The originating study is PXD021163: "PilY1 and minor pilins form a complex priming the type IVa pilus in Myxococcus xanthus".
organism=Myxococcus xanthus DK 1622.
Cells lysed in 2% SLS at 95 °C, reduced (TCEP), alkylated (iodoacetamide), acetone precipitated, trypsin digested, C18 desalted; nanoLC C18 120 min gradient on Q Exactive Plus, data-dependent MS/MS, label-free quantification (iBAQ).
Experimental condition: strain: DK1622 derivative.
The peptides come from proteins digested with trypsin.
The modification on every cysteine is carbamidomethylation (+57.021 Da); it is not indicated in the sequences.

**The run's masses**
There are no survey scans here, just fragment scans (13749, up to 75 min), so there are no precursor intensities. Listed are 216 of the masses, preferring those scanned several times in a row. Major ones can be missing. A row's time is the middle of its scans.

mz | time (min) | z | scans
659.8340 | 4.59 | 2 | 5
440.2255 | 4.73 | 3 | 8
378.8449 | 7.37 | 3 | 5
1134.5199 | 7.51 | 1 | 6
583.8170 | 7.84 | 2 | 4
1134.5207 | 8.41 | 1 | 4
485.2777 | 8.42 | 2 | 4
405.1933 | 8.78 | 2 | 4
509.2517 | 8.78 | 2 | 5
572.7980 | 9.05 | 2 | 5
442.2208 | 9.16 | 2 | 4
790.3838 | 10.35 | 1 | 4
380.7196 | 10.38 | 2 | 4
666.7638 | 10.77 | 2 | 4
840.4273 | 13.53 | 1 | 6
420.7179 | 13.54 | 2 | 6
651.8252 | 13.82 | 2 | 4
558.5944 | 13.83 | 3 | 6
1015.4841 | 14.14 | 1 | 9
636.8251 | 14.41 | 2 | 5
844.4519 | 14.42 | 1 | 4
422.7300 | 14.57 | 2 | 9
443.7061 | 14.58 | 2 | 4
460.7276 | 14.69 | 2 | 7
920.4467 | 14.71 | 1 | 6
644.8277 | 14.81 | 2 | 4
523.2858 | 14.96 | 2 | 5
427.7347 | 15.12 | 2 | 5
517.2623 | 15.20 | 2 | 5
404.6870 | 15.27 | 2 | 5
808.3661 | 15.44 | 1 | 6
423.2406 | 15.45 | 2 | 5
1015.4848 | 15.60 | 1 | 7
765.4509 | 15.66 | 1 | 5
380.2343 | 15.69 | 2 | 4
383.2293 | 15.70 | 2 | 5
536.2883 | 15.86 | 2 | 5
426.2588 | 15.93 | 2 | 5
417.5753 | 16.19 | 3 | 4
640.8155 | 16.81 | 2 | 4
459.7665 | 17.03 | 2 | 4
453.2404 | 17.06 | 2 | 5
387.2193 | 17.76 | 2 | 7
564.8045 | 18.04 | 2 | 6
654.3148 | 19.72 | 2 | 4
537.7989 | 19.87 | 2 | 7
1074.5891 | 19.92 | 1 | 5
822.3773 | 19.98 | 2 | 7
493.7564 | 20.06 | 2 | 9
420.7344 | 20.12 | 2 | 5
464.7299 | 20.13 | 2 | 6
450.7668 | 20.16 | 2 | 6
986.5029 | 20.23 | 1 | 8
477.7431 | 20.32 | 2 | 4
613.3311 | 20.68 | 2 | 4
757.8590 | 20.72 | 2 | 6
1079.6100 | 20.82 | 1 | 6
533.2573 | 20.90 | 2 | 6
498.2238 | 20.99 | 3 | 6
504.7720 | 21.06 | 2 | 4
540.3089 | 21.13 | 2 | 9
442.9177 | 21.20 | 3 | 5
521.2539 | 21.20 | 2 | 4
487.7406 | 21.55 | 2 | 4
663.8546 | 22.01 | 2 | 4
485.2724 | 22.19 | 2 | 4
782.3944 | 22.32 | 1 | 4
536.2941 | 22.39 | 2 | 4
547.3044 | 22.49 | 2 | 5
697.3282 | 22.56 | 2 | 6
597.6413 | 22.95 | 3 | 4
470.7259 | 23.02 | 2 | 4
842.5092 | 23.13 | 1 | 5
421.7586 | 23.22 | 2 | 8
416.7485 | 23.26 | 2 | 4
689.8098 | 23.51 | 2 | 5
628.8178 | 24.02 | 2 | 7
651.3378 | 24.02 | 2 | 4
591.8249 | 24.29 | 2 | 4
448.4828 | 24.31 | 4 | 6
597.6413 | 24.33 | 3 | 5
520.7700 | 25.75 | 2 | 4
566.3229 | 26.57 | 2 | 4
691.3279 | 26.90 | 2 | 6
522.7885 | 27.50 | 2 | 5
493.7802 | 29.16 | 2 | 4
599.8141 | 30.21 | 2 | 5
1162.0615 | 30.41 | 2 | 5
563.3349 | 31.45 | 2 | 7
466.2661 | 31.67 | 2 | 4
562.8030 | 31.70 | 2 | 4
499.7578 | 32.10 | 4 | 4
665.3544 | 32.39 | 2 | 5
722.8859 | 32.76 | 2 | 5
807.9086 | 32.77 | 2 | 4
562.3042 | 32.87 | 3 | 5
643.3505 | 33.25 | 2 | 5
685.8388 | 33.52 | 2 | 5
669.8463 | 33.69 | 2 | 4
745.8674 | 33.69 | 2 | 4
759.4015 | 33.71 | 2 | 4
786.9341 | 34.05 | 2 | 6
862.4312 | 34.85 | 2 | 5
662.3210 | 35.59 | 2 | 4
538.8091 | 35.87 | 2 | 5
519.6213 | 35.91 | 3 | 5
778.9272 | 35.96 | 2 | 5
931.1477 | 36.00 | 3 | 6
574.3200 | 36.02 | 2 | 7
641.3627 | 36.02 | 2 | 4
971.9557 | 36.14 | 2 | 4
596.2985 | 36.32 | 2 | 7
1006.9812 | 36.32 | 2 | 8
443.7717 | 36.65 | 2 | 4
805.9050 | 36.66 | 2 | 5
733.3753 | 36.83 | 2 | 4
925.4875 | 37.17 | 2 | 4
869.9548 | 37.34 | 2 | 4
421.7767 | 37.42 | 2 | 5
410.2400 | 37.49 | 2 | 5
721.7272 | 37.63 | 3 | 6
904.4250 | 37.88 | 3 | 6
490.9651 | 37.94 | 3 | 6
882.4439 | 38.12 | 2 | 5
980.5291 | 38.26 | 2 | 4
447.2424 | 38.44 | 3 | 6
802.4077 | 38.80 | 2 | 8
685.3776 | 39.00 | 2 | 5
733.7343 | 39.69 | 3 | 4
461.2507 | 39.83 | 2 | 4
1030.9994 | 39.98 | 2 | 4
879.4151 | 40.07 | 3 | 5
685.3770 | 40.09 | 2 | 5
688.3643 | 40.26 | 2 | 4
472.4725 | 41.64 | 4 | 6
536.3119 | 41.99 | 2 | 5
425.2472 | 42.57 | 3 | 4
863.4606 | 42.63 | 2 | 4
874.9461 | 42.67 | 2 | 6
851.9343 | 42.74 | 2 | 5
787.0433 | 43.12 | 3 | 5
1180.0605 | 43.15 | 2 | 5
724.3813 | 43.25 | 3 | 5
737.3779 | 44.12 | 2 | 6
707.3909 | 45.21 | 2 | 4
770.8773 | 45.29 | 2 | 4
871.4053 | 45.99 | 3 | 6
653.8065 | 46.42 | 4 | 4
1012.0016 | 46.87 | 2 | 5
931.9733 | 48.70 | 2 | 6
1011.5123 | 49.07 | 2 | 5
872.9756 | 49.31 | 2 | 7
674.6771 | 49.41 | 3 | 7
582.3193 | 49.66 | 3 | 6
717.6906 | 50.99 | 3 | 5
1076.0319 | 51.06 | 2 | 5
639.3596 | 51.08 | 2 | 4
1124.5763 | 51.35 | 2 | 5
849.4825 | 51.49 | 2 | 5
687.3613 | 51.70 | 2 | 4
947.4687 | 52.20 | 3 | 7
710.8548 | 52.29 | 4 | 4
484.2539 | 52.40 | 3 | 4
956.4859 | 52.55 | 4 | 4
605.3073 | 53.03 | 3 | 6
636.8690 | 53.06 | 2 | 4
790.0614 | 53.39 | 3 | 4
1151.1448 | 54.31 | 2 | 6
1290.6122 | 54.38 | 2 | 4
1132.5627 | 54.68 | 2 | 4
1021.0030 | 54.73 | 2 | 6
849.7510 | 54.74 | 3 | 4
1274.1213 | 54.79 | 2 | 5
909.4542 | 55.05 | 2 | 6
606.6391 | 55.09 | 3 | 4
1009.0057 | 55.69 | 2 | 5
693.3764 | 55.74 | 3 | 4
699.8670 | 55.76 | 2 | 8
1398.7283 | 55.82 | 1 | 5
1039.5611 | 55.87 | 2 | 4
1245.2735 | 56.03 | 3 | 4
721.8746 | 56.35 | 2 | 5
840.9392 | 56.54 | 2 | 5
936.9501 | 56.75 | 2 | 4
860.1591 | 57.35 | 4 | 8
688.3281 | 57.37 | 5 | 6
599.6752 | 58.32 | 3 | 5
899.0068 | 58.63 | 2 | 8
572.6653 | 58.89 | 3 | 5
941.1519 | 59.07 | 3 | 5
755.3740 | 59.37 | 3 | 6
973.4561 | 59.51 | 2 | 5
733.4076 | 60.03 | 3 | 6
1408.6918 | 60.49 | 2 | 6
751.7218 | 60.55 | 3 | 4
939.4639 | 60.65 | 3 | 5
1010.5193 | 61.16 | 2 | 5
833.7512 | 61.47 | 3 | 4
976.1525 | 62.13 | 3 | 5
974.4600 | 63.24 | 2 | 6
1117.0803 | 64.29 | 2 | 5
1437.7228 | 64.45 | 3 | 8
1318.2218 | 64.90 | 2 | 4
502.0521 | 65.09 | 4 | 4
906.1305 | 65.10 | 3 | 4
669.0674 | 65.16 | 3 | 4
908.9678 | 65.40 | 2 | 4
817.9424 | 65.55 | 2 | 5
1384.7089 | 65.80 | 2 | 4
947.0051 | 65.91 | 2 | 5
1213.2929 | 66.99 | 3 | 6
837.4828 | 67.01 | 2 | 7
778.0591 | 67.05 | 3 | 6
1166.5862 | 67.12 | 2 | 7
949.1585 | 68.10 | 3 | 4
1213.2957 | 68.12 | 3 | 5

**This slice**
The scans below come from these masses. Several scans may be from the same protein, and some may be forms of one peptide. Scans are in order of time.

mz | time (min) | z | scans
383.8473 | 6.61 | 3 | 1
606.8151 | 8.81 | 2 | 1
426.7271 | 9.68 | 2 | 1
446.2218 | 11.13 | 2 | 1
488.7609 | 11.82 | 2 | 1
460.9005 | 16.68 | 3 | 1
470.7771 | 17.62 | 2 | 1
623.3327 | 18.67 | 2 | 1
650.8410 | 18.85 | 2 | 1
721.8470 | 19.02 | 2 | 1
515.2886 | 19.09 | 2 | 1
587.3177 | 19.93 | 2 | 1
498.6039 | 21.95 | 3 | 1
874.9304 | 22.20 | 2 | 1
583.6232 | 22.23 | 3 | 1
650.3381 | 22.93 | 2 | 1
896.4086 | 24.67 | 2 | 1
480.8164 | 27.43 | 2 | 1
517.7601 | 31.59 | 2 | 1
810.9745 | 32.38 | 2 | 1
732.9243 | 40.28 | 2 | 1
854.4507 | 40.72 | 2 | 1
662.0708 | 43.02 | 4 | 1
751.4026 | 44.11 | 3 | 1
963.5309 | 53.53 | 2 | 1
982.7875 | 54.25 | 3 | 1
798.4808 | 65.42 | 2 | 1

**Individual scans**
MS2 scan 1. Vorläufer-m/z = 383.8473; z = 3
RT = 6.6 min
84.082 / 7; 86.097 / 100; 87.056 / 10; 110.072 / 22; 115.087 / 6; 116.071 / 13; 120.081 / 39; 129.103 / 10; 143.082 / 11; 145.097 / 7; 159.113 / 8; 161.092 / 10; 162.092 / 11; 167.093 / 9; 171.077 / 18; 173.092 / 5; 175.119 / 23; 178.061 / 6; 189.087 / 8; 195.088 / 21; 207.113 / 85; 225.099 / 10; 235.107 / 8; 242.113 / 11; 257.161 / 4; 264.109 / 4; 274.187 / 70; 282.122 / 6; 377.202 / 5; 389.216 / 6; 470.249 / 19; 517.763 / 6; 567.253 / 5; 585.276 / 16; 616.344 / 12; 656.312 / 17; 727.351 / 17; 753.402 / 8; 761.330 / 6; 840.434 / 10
Proposed sequence: SFSTAADGTHR, 99%
Labelled peaks: 175.119: y(1), 470.249: y(4), 585.276: y(5), 656.312: y(6), 727.351: y(7), 235.107: b(2), 110.072: H immonium, 120.081: F immonium

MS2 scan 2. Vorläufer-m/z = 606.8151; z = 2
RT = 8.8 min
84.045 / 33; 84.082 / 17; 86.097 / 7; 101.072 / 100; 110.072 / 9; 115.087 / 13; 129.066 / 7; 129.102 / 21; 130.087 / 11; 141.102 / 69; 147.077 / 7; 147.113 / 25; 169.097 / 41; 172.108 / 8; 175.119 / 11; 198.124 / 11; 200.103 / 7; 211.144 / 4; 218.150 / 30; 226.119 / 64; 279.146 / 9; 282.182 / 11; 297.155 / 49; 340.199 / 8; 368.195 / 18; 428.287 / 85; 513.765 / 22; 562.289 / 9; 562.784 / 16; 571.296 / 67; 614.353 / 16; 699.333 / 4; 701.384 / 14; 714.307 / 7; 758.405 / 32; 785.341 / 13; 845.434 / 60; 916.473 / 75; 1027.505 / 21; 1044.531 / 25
Proposed sequence: APQASGSGEPLAK, 99%
Labelled peaks: 147.113: y(1), 218.150: y(2), 428.287: y(4), 614.353: y(6), 701.384: y(7), 758.405: y(8), 845.434: y(9), 916.473: y(10), 1044.531: y(11), 571.296: y(12)++, 169.097: b(2), 297.155: b(3), 368.195: b(4), 785.341: b(9), 129.102: y(1)-H2O, 130.087: y(1)-NH3, 1027.505: y(11)-NH3, 513.765: y(11)-H2O++, 562.289: y(12)-H2O++, 562.784: y(12)-NH3++, 279.146: b(3)-H2O, 141.102: a(2), 340.199: a(4), 172.108: int. QA-CO, 198.124: int. PQ-CO, 200.103: int. QA, 211.144: int. PL, 226.119: int. PQ, 282.182: int. PLA, 84.045: E-H2O immonium, 84.082: K-NH3 immonium, 86.097: L/I immonium, 101.072: Q immonium

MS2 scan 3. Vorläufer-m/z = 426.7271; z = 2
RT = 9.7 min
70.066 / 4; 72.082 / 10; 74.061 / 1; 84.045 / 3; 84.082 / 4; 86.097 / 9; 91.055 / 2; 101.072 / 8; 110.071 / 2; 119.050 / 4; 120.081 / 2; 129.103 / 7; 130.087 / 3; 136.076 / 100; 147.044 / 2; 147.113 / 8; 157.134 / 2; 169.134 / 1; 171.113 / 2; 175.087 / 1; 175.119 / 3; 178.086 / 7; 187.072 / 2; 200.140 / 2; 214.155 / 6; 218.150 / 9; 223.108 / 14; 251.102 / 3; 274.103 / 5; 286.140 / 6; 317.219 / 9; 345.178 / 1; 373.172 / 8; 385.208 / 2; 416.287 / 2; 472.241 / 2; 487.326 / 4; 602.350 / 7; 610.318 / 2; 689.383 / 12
Proposed sequence: YSDAVVAK, 99%
Labelled peaks: 147.113: y(1), 218.150: y(2), 317.219: y(3), 416.287: y(4), 487.326: y(5), 602.350: y(6), 689.383: y(7), 251.102: b(2), 129.103: y(1)-H2O, 130.087: y(1)-NH3, 200.140: y(2)-H2O, 223.108: a(2), 171.113: int. AV, 187.072: int. DA, 274.103: int. SDA, 286.140: int. DAV, 373.172: int. SDAV, 385.208: int. DAVV, 72.082: V immonium, 84.082: K-NH3 immonium, 136.076: Y immonium

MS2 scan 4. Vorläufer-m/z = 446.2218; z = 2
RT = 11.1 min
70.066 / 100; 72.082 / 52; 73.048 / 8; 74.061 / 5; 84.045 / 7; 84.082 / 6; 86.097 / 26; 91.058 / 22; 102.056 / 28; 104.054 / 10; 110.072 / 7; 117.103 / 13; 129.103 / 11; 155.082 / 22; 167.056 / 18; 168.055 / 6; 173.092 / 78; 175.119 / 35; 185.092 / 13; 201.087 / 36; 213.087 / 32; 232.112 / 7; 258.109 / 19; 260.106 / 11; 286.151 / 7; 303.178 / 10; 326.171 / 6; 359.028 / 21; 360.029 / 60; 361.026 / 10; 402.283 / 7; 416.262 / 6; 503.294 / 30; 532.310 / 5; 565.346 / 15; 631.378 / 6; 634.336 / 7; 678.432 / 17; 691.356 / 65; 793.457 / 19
Proposed sequence: AEGMSIQR, 99%
Labelled peaks: 175.119: y(1), 303.178: y(2), 416.262: y(3), 503.294: y(4), 634.336: y(5), 691.356: y(6), 201.087: b(2), 258.109: b(3), 286.151: y(2)-NH3, 173.092: a(2), 84.045: E-H2O immonium, 86.097: L/I immonium, 102.056: E immonium, 104.054: M immonium

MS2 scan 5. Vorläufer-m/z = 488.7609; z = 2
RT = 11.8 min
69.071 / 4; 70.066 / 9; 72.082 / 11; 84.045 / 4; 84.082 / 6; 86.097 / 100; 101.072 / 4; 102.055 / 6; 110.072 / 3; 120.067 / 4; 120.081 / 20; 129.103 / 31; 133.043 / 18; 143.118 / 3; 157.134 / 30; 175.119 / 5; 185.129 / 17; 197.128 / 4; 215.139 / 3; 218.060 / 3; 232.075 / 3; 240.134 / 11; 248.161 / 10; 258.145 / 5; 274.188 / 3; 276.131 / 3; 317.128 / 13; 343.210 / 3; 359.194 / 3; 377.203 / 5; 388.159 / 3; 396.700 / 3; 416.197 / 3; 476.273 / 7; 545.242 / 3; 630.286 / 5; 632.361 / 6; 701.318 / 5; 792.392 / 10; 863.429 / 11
Proposed sequence: IACGVVEKT, 99%
Labelled peaks: 120.067: y(1), 248.161: y(2), 377.203: y(3), 476.273: y(4), 632.361: y(6), 792.392: y(7), 396.700: y(7)++, 863.429: y(8), 185.129: b(2), 102.055: y(1)-H2O, 359.194: y(3)-H2O, 157.134: a(2), 218.060: int. CG, 232.075: int. AC, 240.134: int. EK-H2O, 258.145: int. EK, 317.128: int. CGV, 416.197: int. CGVV, 72.082: V immonium, 84.045: E-H2O immonium, 84.082: K-NH3 immonium, 86.097: L/I immonium, 133.043: C(cam) immonium

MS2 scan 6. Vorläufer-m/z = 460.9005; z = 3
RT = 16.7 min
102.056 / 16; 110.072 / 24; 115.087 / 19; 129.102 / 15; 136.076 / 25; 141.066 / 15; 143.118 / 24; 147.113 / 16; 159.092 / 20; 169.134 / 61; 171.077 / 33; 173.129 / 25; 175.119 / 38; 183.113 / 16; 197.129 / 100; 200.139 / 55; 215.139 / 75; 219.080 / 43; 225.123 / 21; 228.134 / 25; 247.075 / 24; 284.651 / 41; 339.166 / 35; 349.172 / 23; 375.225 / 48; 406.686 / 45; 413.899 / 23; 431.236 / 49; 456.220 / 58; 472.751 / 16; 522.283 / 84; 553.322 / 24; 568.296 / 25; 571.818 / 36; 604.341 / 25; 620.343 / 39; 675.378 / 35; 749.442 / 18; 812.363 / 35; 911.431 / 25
Proposed sequence: ELNIVDEHGQAR, 99%
Labelled peaks: 175.119: y(1), 431.236: y(4), 568.296: y(5), 284.651: y(5)++, 349.172: y(6)++, 812.363: y(7), 406.686: y(7)++, 911.431: y(8), 456.220: y(8)++, 225.123: b(2)-H2O, 339.166: b(3)-H2O, 102.056: a(1), 215.139: a(2), 110.072: H immonium

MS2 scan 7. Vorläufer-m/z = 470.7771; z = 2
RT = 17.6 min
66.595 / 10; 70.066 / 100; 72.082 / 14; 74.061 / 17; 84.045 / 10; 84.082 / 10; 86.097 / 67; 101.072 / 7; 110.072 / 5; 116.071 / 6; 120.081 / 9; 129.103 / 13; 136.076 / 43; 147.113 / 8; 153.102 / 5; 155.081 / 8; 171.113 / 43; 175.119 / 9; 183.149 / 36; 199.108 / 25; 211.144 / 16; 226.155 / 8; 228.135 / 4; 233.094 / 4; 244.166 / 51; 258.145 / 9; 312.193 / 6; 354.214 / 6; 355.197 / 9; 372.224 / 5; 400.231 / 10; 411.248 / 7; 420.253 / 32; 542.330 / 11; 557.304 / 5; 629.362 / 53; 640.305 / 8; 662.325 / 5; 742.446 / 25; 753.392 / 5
Proposed sequence: TPLSAVQPK, 99%
Labelled peaks: 147.113: y(1), 244.166: y(2), 372.224: y(3), 542.330: y(5), 629.362: y(6), 742.446: y(7), 420.253: y(8)++, 199.108: b(2), 312.193: b(3), 129.103: y(1)-H2O, 226.155: y(2)-H2O, 354.214: y(3)-H2O, 355.197: y(3)-NH3, 411.248: y(8)-H2O++, 74.061: a(1), 171.113: a(2), 183.149: int. PL-CO, 211.144: int. PL, 228.135: int. VQ, 258.145: int. SAV, 70.066: P immonium, 72.082: V immonium, 84.045: Q-NH3 immonium, 84.082: K-NH3 immonium, 86.097: L/I immonium, 101.072: Q immonium

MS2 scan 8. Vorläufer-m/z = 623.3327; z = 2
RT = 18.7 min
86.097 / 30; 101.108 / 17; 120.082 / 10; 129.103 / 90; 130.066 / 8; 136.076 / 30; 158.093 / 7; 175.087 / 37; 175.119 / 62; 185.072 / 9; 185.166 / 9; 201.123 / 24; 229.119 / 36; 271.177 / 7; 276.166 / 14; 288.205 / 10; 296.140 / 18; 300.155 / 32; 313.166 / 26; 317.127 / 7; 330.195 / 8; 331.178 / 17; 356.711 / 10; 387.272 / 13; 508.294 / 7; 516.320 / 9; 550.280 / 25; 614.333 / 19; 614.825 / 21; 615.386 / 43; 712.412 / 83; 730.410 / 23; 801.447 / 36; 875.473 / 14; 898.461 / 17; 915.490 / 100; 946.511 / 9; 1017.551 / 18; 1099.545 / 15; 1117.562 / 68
Proposed sequence: VEAAYPAAQAVR, 90%
Labelled peaks: 175.119: y(1), 712.412: y(7), 356.711: y(7)++, 875.473: y(8), 946.511: y(9), 1017.551: y(10), 229.119: b(2), 300.155: b(3), 158.093: y(1)-NH3, 201.123: a(2), 614.333: parent-H2O++, 614.825: parent-NH3++, 136.076: Y immonium

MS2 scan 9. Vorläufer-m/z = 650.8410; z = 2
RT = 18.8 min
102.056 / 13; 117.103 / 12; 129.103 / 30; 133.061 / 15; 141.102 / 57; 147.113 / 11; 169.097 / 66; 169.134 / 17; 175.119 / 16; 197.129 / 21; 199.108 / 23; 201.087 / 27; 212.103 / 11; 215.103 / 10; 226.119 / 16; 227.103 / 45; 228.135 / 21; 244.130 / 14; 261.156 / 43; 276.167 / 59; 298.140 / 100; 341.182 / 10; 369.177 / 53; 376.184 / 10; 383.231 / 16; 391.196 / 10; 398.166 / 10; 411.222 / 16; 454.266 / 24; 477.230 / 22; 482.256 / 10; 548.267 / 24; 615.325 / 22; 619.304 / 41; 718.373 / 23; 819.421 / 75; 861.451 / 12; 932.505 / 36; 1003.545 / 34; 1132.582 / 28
Proposed sequence: APEAITVAATDNK, 99%
Labelled peaks: 147.113: y(1), 261.156: y(2), 376.184: y(3), 477.230: y(4), 548.267: y(5), 619.304: y(6), 718.373: y(7), 819.421: y(8), 932.505: y(9), 1003.545: y(10), 1132.582: y(11), 615.325: y(12)++, 169.097: b(2), 298.140: b(3), 369.177: b(4), 482.256: b(5), 129.103: y(1)-H2O, 244.130: y(2)-NH3, 141.102: a(2), 341.182: a(4), 454.266: a(5), 199.108: int. PE-CO, 201.087: int. EA, 227.103: int. PE, 411.222: int. PEAI, 102.056: E immonium

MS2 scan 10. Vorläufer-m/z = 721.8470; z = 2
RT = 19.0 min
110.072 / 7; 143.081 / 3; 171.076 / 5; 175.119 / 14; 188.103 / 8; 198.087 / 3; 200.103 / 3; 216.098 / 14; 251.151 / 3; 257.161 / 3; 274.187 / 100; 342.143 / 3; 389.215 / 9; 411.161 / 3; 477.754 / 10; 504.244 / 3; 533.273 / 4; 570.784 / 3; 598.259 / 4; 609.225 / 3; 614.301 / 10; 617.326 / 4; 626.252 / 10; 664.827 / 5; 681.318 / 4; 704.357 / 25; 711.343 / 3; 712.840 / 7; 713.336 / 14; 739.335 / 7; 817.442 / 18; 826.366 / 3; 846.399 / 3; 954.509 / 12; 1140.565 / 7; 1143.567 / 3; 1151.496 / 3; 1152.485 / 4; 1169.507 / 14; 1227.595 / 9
Proposed sequence: NTSGEHLSIDDVR, 99%
Labelled peaks: 175.119: y(1), 274.187: y(2), 389.215: y(3), 504.244: y(4), 617.326: y(5), 704.357: y(6), 817.442: y(7), 954.509: y(8), 477.754: y(8)++, 1140.565: y(10), 570.784: y(10)++, 1227.595: y(11), 614.301: y(11)++, 664.827: y(12)++, 216.098: b(2), 626.252: b(6), 739.335: b(7), 826.366: b(8), 1169.507: b(11), 257.161: y(2)-NH3, 533.273: y(9)-H2O++, 198.087: b(2)-H2O, 342.143: b(4)-H2O, 609.225: b(6)-NH3, 1151.496: b(11)-H2O, 1152.485: b(11)-NH3, 188.103: a(2), 598.259: a(6), 711.343: a(7), 712.840: parent-H2O++, 713.336: parent-NH3++, 251.151: int. HL, 411.161: int. SGEH, 110.072: H immonium

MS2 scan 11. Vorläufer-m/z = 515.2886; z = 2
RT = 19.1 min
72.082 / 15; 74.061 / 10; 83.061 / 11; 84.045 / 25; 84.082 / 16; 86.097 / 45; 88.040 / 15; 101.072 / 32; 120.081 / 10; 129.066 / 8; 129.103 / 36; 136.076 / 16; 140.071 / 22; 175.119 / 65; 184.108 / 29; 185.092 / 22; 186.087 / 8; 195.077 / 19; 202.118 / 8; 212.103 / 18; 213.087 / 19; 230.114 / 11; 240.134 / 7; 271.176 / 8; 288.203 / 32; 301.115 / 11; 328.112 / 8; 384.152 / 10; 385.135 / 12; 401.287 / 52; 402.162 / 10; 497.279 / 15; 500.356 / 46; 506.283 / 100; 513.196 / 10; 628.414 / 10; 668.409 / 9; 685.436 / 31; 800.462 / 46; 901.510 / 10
Proposed sequence: QTDGQVLLR, 99%
Labelled peaks: 175.119: y(1), 288.203: y(2), 401.287: y(3), 500.356: y(4), 628.414: y(5), 685.436: y(6), 800.462: y(7), 901.510: y(8), 230.114: b(2), 402.162: b(4), 271.176: y(2)-NH3, 668.409: y(6)-NH3, 212.103: b(2)-H2O, 213.087: b(2)-NH3, 328.112: b(3)-NH3, 384.152: b(4)-H2O, 385.135: b(4)-NH3, 513.196: b(5)-NH3, 101.072: a(1), 202.118: a(2), 506.283: parent-H2O++, 186.087: int. GQ, 301.115: int. DGQ, 72.082: V immonium, 74.061: T immonium, 84.045: Q-NH3 immonium, 86.097: L/I immonium, 88.040: D immonium

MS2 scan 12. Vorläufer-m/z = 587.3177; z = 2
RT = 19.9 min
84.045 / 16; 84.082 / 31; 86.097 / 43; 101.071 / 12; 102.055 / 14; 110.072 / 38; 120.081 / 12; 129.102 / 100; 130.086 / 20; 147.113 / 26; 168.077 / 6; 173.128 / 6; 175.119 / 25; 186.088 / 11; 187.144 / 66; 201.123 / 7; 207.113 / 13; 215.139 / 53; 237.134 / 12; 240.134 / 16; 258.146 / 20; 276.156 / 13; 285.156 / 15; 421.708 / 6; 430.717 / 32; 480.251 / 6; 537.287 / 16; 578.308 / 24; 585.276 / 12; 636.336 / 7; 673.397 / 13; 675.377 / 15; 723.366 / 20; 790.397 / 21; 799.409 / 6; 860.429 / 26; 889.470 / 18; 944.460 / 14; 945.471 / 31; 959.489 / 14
Proposed sequence: TLVHSFNVEK, 99%
Labelled peaks: 147.113: y(1), 276.156: y(2), 636.336: y(5), 723.366: y(6), 860.429: y(7), 430.717: y(7)++, 959.489: y(8), 480.251: y(8)++, 215.139: b(2), 799.409: b(7), 129.102: y(1)-H2O, 130.086: y(1)-NH3, 258.146: y(2)-H2O, 421.708: y(7)-H2O++, 187.144: a(2), 578.308: parent-H2O++, 237.134: int. VH, 84.045: E-H2O immonium, 84.082: K-NH3 immonium, 86.097: L/I immonium, 102.055: E immonium, 110.072: H immonium, 120.081: F immonium

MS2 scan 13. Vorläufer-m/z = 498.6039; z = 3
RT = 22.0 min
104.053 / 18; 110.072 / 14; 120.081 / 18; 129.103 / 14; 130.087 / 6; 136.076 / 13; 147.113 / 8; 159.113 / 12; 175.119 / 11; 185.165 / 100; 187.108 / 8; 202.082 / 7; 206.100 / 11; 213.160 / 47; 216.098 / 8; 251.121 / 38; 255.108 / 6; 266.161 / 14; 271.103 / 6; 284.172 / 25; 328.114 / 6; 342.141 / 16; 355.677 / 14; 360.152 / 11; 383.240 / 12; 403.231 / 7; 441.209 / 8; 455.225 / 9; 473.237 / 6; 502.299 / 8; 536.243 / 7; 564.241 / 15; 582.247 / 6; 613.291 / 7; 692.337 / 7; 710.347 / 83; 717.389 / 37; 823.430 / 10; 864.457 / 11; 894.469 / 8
Proposed sequence: VIVSGGSALPDDVHK, 99%
Labelled peaks: 147.113: y(1), 284.172: y(2), 383.240: y(3), 613.291: y(5), 710.347: y(6), 355.677: y(6)++, 823.430: y(7), 894.469: y(8), 213.160: b(2), 129.103: y(1)-H2O, 130.087: y(1)-NH3, 266.161: y(2)-H2O, 692.337: y(6)-H2O, 185.165: a(2), 159.113: int. VS-CO, 187.108: int. VS, 202.082: int. SGG, 216.098: int. GSA, 328.114: int. PDD, 564.241: int. PDDVH, 110.072: H immonium

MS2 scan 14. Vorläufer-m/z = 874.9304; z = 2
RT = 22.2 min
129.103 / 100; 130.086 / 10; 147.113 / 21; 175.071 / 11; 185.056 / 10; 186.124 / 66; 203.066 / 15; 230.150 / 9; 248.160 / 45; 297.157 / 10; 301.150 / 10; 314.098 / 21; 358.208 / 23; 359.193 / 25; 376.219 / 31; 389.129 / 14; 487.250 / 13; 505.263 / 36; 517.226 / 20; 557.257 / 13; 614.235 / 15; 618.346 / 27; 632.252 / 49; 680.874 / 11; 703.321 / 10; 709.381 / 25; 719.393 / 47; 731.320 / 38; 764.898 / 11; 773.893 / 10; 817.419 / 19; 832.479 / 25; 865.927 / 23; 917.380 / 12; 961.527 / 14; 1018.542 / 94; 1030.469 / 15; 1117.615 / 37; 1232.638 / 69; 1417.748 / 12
Proposed sequence: DSEGKDVGEITLEQTK, 99%
Labelled peaks: 147.113: y(1), 248.160: y(2), 376.219: y(3), 505.263: y(4), 618.346: y(5), 719.393: y(6), 832.479: y(7), 961.527: y(8), 1018.542: y(9), 1117.615: y(10), 1232.638: y(11), 680.874: y(12)++, 1417.748: y(13), 709.381: y(13)++, 817.419: y(15)++, 203.066: b(2), 389.129: b(4), 517.226: b(5), 632.252: b(6), 731.320: b(7), 917.380: b(9), 1030.469: b(10), 129.103: y(1)-H2O, 130.086: y(1)-NH3, 230.150: y(2)-H2O, 358.208: y(3)-H2O, 359.193: y(3)-NH3, 487.250: y(4)-H2O, 764.898: y(14)-H2O++, 185.056: b(2)-H2O, 314.098: b(3)-H2O, 557.257: b(11)-H2O++, 175.071: a(2), 703.321: a(7), 865.927: parent-H2O++, 186.124: int. GK, 301.150: int. GKD

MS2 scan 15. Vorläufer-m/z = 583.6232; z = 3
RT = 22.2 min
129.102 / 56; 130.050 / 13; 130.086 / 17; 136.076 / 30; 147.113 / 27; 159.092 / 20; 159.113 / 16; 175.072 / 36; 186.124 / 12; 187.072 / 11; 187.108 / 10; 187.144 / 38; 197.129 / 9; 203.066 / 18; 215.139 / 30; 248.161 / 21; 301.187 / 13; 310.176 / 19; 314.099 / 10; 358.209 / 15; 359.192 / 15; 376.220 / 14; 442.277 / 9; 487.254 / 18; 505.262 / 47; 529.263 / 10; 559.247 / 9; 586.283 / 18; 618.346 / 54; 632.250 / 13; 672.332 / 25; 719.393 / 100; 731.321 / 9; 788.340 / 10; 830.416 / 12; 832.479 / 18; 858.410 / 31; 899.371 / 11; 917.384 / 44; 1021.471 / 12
Same neutral mass as scan 14, at another charge and at about the same time. Recurring here: scan 14's b(9), y(1), y(2), y(3), y(4), y(5), y(6) and y(7).
Proposed sequence: DSEGKDVGEITLEQTK, 99%
Labelled peaks: 147.113: y(1), 248.161: y(2), 376.220: y(3), 505.262: y(4), 618.346: y(5), 719.393: y(6), 832.479: y(7), 203.066: b(2), 632.250: b(6), 731.321: b(7), 788.340: b(8), 917.384: b(9), 129.102: y(1)-H2O, 130.086: y(1)-NH3, 358.209: y(3)-H2O, 359.192: y(3)-NH3, 487.254: y(4)-H2O, 314.099: b(3)-H2O, 899.371: b(9)-H2O, 175.072: a(2), 186.124: int. GK, 187.072: int. EG, 187.144: int. IT-CO, 197.129: int. IT-H2O, 215.139: int. IT
Likely interfering peptide: RDASELWYK, 2+, precursor 584.29. Ions: 310.176: y(2), 559.247: b(5), 672.332: b(6), 858.410: b(7), 1021.471: b(8)

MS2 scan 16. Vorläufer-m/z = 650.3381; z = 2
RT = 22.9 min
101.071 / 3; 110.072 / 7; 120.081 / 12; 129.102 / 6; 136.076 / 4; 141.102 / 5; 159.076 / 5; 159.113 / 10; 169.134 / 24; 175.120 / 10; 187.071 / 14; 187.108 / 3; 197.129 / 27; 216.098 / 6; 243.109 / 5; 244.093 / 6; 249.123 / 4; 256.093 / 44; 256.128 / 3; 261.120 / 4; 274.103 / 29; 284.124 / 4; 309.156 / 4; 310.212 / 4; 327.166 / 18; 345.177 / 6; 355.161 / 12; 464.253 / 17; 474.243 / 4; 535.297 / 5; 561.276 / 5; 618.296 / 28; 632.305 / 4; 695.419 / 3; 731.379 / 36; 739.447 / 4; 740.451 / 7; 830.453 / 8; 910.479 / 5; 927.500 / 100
Proposed sequence: ADSVPVIGSGAGNR, 99%
Labelled peaks: 175.120: y(1), 474.243: y(5), 561.276: y(6), 618.296: y(7), 731.379: y(8), 830.453: y(9), 927.500: y(10), 464.253: y(10)++, 187.071: b(2), 274.103: b(3), 910.479: y(10)-NH3, 256.093: b(3)-H2O, 355.161: b(4)-H2O, 159.076: a(2), 159.113: int. SV-CO, 169.134: int. VP-CO, 187.108: int. SV, 197.129: int. VP, 216.098: int. SGA, 243.109: int. AGN, 310.212: int. PVI

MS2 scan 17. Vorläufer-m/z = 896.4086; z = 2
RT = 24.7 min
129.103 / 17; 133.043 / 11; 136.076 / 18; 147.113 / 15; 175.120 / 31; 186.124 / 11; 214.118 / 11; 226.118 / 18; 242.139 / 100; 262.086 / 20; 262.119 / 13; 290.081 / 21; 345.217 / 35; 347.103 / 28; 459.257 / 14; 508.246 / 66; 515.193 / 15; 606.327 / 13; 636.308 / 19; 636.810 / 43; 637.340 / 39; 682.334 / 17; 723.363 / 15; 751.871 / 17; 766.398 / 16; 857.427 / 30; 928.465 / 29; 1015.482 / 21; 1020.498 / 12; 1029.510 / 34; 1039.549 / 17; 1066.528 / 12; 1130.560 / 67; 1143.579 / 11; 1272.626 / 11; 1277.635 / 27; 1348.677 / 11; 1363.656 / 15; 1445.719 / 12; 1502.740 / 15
Proposed sequence: CEGPAFTTAGGHFNPTK, 99%
Labelled peaks: 147.113: y(1), 345.217: y(3), 459.257: y(4), 606.327: y(5), 857.427: y(8), 928.465: y(9), 1029.510: y(10), 1130.560: y(11), 1277.635: y(12), 1348.677: y(13), 1445.719: y(14), 723.363: y(14)++, 1502.740: y(15), 751.871: y(15)++, 290.081: b(2), 347.103: b(3), 515.193: b(5), 129.103: y(1)-H2O, 133.043: a(1), 262.086: a(2), 226.118: int. GPA, 262.119: int. FN

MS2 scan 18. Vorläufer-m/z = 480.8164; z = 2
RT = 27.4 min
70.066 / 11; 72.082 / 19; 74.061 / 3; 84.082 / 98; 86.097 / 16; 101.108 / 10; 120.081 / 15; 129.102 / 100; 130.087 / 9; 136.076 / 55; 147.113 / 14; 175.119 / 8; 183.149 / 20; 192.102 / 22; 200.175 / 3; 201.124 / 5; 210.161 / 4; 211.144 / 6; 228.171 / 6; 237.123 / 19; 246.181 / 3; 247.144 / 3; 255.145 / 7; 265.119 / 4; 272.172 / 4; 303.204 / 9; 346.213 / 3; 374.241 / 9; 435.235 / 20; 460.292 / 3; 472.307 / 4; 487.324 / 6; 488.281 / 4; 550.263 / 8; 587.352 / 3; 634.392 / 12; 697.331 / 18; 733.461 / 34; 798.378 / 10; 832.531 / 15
Proposed sequence: KVVFLAGVK, 99%
Labelled peaks: 147.113: y(1), 246.181: y(2), 303.204: y(3), 374.241: y(4), 487.324: y(5), 634.392: y(6), 733.461: y(7), 832.531: y(8), 228.171: b(2), 129.102: y(1)-H2O, 130.087: y(1)-NH3, 210.161: b(2)-H2O, 211.144: b(2)-NH3, 101.108: a(1), 200.175: a(2), 472.307: parent-NH3++, 346.213: int. VVF, 72.082: V immonium, 84.082: K-NH3 immonium, 86.097: L/I immonium, 120.081: F immonium
Likely interfering peptide: YTFDYPR, 2+, precursor 481.22. Ions: 175.119: y(1), 265.119: b(2), 272.172: y(2), 435.235: y(3), 550.263: y(4), 697.331: y(5), 798.378: y(6)

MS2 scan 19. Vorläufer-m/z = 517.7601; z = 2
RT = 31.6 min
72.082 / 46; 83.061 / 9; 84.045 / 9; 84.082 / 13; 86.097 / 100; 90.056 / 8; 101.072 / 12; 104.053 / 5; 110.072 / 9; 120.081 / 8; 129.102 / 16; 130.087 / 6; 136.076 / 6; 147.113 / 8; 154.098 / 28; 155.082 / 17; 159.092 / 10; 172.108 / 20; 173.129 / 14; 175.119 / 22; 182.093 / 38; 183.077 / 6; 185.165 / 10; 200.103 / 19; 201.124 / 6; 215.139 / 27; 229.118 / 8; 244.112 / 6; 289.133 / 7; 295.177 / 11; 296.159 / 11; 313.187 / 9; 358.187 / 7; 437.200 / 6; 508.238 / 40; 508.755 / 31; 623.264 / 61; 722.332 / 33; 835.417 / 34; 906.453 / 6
Proposed sequence: QALVDAMMR, 99%
Labelled peaks: 175.119: y(1), 437.200: y(3), 508.238: y(4), 623.264: y(5), 722.332: y(6), 835.417: y(7), 906.453: y(8), 200.103: b(2), 313.187: b(3), 289.133: y(2)-NH3, 182.093: b(2)-H2O, 183.077: b(2)-NH3, 295.177: b(3)-H2O, 296.159: b(3)-NH3, 101.072: a(1), 172.108: a(2), 508.755: parent-H2O++, 72.082: V immonium, 84.045: Q-NH3 immonium, 86.097: L/I immonium, 104.053: M immonium

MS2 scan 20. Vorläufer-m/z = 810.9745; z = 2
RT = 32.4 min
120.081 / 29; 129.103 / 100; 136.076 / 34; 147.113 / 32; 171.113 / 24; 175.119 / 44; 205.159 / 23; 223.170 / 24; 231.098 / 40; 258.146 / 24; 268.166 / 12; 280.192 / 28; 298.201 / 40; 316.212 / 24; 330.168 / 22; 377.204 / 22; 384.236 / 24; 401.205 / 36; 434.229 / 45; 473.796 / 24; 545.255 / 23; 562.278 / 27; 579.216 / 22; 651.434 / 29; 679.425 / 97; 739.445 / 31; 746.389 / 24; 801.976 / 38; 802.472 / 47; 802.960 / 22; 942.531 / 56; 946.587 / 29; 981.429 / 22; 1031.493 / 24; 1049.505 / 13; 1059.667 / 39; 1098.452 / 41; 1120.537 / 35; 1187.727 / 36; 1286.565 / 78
Proposed sequence: RAGVPVVPVALQGTEK, 90%
Labelled peaks: 147.113: y(1), 377.204: y(3), 434.229: y(4), 562.278: y(5), 942.531: y(9), 384.236: b(4), 679.425: b(7), 946.587: b(10), 473.796: b(10)++, 1059.667: b(11), 1187.727: b(12), 129.103: y(1)-H2O, 258.146: y(2)-H2O, 545.255: y(5)-NH3, 651.434: a(7), 801.976: parent-H2O++, 171.113: int. VA, 231.098: int. TE, 268.166: int. PVA, 802.472: parent-H2O++ M+1

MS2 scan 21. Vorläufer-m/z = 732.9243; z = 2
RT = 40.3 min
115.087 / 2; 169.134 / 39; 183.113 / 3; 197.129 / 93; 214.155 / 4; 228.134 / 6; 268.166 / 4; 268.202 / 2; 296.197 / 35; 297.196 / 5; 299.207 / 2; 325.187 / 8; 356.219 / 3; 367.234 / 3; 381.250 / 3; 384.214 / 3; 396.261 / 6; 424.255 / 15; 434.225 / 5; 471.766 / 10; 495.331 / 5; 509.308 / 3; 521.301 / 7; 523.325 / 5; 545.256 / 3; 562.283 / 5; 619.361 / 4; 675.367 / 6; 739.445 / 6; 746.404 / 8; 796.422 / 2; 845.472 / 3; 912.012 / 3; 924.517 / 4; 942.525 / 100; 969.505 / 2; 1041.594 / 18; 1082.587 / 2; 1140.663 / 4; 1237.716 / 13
Compared with scan 20, this peptide measures about 156.10 Da lighter. Recurring here: that scan's y(4), y(5) and y(9). Shifted by that mass: that scan's b(4) to 228.134 (b(3) here), b(7) to 523.325 (b(6) here).
Proposed sequence: AGVPVVPVALQGTEK, 99%
Labelled peaks: 434.225: y(4), 562.283: y(5), 675.367: y(6), 746.404: y(7), 845.472: y(8), 942.525: y(9), 471.766: y(9)++, 1041.594: y(10), 521.301: y(10)++, 1140.663: y(11), 1237.716: y(12), 619.361: y(12)++, 228.134: b(3), 325.187: b(4), 424.255: b(5), 523.325: b(6), 545.256: y(5)-NH3, 924.517: y(9)-H2O, 396.261: a(5), 495.331: a(6), 169.134: int. VP-CO, 197.129: int. VP, 268.166: int. PVA, 296.197: int. VPV, 367.234: int. VPVA, 381.250: int. PVAL, 509.308: int. PVALQ

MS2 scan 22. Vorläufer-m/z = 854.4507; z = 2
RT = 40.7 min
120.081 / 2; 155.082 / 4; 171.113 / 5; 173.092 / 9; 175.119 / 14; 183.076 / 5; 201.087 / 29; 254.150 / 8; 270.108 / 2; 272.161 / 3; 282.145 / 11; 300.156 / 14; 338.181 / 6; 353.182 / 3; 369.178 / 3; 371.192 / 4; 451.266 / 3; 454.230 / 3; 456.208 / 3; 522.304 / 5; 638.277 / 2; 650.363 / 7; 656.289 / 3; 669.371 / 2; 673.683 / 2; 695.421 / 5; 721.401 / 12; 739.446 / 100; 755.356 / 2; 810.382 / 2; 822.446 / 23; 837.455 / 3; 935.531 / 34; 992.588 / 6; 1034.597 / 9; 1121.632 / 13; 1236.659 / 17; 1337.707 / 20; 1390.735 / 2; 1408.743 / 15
Proposed sequence: EAVATDSVLTAQALYR, 99%
Labelled peaks: 175.119: y(1), 338.181: y(2), 451.266: y(3), 522.304: y(4), 650.363: y(5), 721.401: y(6), 822.446: y(7), 935.531: y(8), 1034.597: y(9), 1121.632: y(10), 1236.659: y(11), 1337.707: y(12), 1408.743: y(13), 201.087: b(2), 300.156: b(3), 371.192: b(4), 1390.735: y(13)-H2O, 183.076: b(2)-H2O, 282.145: b(3)-H2O, 353.182: b(4)-H2O, 454.230: b(5)-H2O, 656.289: b(7)-H2O, 755.356: b(8)-H2O, 173.092: a(2), 272.161: a(3), 171.113: int. AV

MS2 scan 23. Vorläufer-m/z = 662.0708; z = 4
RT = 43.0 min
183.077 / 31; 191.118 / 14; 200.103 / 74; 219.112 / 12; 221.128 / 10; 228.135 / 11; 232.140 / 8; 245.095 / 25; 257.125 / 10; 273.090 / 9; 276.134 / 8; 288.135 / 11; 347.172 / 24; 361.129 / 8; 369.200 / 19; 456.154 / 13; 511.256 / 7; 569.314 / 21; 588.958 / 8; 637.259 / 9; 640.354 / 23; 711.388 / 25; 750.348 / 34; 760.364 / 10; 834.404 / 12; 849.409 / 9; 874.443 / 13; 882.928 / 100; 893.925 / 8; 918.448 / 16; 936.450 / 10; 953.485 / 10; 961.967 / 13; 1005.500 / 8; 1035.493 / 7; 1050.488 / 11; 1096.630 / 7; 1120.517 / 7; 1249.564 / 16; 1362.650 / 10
Proposed sequence: AQFAGTFSAPPAHIEDMYAASIHGR, 99%
Labelled peaks: 232.140: y(2), 369.200: y(3), 569.314: y(5), 640.354: y(6), 711.388: y(7), 874.443: y(8), 1005.500: y(9), 1120.517: y(10), 1249.564: y(11), 1362.650: y(12), 750.348: y(13)++, 834.404: y(15)++, 882.928: y(16)++, 588.958: y(16)+++, 918.448: y(17)++, 961.967: y(18)++, 1035.493: y(19)++, 200.103: b(2), 347.172: b(3), 183.077: b(2)-NH3, 191.118: int. FA-CO, 219.112: int. FA, 276.134: int. QF

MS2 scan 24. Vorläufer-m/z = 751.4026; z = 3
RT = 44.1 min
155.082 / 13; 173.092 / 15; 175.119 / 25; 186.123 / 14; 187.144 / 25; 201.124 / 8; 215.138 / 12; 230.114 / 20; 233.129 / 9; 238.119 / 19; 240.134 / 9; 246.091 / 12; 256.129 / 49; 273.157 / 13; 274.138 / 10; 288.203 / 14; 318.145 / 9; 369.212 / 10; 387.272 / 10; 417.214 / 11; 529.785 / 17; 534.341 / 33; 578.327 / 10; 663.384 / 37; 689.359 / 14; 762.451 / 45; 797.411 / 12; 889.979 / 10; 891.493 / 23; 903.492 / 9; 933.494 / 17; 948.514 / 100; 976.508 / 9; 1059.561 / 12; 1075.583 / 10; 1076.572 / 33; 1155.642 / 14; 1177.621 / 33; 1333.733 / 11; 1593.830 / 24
Proposed sequence: ATTLSGKPYGVTQGEVEFVLR, 99%
Labelled peaks: 175.119: y(1), 288.203: y(2), 387.272: y(3), 534.341: y(4), 663.384: y(5), 762.451: y(6), 891.493: y(7), 948.514: y(8), 1076.572: y(9), 1177.621: y(10), 1593.830: y(14), 797.411: y(14)++, 889.979: y(16)++, 933.494: y(17)++, 173.092: b(2), 274.138: b(3), 976.508: b(10), 1075.583: b(11), 1059.561: y(9)-NH3, 155.082: b(2)-H2O, 256.129: b(3)-H2O, 369.212: b(4)-H2O, 529.785: b(11)-NH3++, 186.123: int. GK, 187.144: int. TL-CO, 201.124: int. LS, 215.138: int. TL, 230.114: int. TQ, 273.157: int. SGK, 318.145: int. PYG, 417.214: int. PYGV

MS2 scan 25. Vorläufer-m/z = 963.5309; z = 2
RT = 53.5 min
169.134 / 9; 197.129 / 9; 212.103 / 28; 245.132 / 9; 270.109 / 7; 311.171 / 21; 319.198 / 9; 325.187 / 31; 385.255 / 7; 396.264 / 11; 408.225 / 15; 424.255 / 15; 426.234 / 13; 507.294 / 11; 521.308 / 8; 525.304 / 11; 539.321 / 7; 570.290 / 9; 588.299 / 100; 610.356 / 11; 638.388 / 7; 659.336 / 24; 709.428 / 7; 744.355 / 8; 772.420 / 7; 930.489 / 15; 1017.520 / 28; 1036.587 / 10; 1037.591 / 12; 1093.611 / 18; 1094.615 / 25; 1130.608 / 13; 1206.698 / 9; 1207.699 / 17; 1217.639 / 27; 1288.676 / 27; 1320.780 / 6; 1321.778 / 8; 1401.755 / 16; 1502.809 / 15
Proposed sequence: VPNLTLASLSGTLAPGDTAK, 99%
Labelled peaks: 319.198: y(3), 588.299: y(6), 659.336: y(7), 772.420: y(8), 930.489: y(10), 1017.520: y(11), 1130.608: y(12), 1217.639: y(13), 1288.676: y(14), 1401.755: y(15), 1502.809: y(16), 197.129: b(2), 311.171: b(3), 424.255: b(4), 525.304: b(5), 638.388: b(6), 709.428: b(7), 570.290: y(6)-H2O, 507.294: b(5)-H2O, 169.134: a(2), 396.264: a(4), 212.103: int. PN, 270.109: int. PGD, 325.187: int. PNL, 426.234: int. PNLT, 539.321: int. PNLTL, 610.356: int. PNLTLA
Likely interfering peptide: MLMTQIIGPAQNIQPIR, 2+, precursor 962.53. Ions: 245.132: b(2), 385.255: y(3), 1036.587: y(9), 1093.611: y(10), 1206.698: y(11)

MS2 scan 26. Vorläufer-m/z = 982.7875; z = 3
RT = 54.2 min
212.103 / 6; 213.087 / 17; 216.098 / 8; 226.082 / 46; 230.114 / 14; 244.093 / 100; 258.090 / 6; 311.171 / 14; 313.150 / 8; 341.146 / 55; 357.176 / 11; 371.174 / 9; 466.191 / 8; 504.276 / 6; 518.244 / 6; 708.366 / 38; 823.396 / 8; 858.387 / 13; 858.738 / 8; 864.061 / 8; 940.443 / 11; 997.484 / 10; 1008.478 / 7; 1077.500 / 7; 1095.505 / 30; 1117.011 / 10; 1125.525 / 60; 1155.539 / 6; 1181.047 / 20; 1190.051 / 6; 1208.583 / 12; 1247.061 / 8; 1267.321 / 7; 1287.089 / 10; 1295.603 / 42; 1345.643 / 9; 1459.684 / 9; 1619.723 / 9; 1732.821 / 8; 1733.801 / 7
Proposed sequence: ENIPDQPCLFLCNHLSNADGFTLDR, 99%
Labelled peaks: 504.276: y(4), 708.366: y(6), 823.396: y(7), 1008.478: y(9), 1095.505: y(10), 1208.583: y(11), 1345.643: y(12), 1459.684: y(13), 1619.723: y(14), 1732.821: y(15), 940.443: y(16)++, 1125.525: y(19)++, 1247.061: y(21)++, 1295.603: y(22)++, 864.061: y(22)+++, 244.093: b(2), 357.176: b(3), 1077.500: y(10)-H2O, 858.387: y(15)-NH3++, 1117.011: y(19)-NH3++, 1181.047: y(20)-NH3++, 1287.089: y(22)-NH3++, 226.082: b(2)-H2O, 216.098: a(2), 213.087: int. PD, 258.090: int. PC, 341.146: int. PDQ, 371.174: int. PCL, 518.244: int. PCLF

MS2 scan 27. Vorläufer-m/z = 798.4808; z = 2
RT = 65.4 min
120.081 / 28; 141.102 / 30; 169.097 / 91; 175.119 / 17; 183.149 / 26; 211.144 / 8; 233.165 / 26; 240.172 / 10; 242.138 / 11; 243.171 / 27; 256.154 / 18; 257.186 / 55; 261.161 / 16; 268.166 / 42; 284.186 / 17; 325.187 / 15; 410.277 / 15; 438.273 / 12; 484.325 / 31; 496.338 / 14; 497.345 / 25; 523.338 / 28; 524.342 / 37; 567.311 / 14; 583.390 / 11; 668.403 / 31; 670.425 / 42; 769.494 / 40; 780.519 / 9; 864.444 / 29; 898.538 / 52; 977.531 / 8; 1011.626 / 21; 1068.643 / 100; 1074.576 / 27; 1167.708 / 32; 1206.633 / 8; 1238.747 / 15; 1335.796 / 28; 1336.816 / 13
Proposed sequence: LFPAVGLEVSVPLVR, 99%
Labelled peaks: 175.119: y(1), 484.325: y(4), 583.390: y(5), 670.425: y(6), 769.494: y(7), 898.538: y(8), 1011.626: y(9), 1068.643: y(10), 1167.708: y(11), 1238.747: y(12), 1335.796: y(13), 668.403: y(13)++, 261.161: b(2), 233.165: a(2), 141.102: int. PA-CO, 169.097: int. PA, 183.149: int. PL-CO, 211.144: int. PL, 268.166: int. PAV, 325.187: int. PAVG, 438.273: int. PAVGL, 567.311: int. PAVGLE, 120.081: F immonium
Likely interfering peptide: GGLMDLGLHLGAALPIGSTETLTR, 3+, precursor 798.44. Ions: 864.444: y(8), 977.531: y(9), 1074.576: y(10), 1206.633: b(13)

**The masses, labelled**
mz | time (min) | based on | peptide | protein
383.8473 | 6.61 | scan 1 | SFSTAADGTHR | Alpha-2-macroglobulin (Q1DES0)
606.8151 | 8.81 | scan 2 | APQASGSGEPLAK | Alpha-2-macroglobulin (Q1DES0)
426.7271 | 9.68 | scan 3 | YSDAVVAK | Alpha-2-macroglobulin (Q1DES0)
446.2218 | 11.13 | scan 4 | AEGMSIQR | Alpha-2-macroglobulin (Q1DES0)
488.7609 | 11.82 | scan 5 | IACGVVEKT | sodC
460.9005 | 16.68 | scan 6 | ELNIVDEHGQAR | Uncharacterized protein (Q1DDY7)
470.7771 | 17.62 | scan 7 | TPLSAVQPK | Alpha-2-macroglobulin (Q1DES0)
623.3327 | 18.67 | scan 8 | VEAAYPAAQAVR | Hydrolase (Q1D144)
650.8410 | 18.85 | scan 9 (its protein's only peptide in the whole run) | APEAITVAATDNK | Aqualysin I (Q1DC70) (rests on one peptide)
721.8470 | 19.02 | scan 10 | NTSGEHLSIDDVR | Invertase recombinase-like protein (Q1CYX4)
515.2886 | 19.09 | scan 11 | QTDGQVLLR | Alpha-2-macroglobulin (Q1DES0)
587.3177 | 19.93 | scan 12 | TLVHSFNVEK | Alpha-2-macroglobulin (Q1DES0)
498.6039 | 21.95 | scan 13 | VIVSGGSALPDDVHK | Long-chain-fatty-acid CoA ligase (Q1DC43)
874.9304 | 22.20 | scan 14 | DSEGKDVGEITLEQTK | sodC
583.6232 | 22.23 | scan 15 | DSEGKDVGEITLEQTK | sodC
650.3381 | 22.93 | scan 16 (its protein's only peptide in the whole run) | ADSVPVIGSGAGNR | Membrane protein (Q1D032) (rests on one peptide)
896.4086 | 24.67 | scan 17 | CEGPAFTTAGGHFNPTK | sodC
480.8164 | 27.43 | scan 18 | KVVFLAGVK | Acyltransferase domain protein (Q1CZM1)
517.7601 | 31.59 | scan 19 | QALVDAMMR | Acyltransferase domain protein (Q1CZM1)
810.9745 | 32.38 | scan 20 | RAGVPVVPVALQGTEK | Acyltransferase domain protein (Q1CZM1)
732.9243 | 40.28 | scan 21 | AGVPVVPVALQGTEK | Acyltransferase domain protein (Q1CZM1)
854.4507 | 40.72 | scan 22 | EAVATDSVLTAQALYR | Outer membrane protein beta-barrel domain-containing protein (Q1D503)
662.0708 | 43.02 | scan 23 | AQFAGTFSAPPAHIEDMYAASIHGR | Alpha-2-macroglobulin (Q1DES0)
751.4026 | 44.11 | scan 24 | ATTLSGKPYGVTQGEVEFVLR | Alpha-2-macroglobulin (Q1DES0)
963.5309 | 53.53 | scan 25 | VPNLTLASLSGTLAPGDTAK | Alpha-2-macroglobulin (Q1DES0)
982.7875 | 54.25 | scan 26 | ENIPDQPCLFLCNHLSNADGFTLDR | Acyltransferase domain protein (Q1CZM1)
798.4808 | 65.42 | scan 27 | LFPAVGLEVSVPLVR | Outer membrane protein beta-barrel domain-containing protein (Q1D503)

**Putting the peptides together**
- Scans 1, 2, 3, 4, 7, 11, 12, 23, 24 and 25: 10 peptides of Alpha-2-macroglobulin (MXAN_0585, Q1DES0). These scans cover residues 120-132, 220-228, 561-568, 578-598, 611-621, 665-684, 724-733, 1404-1420 and 1530-1554 of its 1572 residues.
- Scans 5, 14, 15 and 17: 3 peptides of Superoxide dismutase [Cu-Zn] (sodC, Q1D024). These scans cover residues 55-70, 97-113 and 184-192 of its 192 residues.
- Scans 18, 19, 20, 21 and 26: 5 peptides of Acyltransferase domain protein (MXAN_6017, Q1CZM1). These scans cover residues 41-65, 71-79, 148-163 and 207-215 of its 250 residues.
- Scans 22 and 27: 2 peptides of Outer membrane protein beta-barrel domain-containing protein (MXAN_4092, Q1D503). These scans cover residues 185-200 and 242-256 of its 358 residues.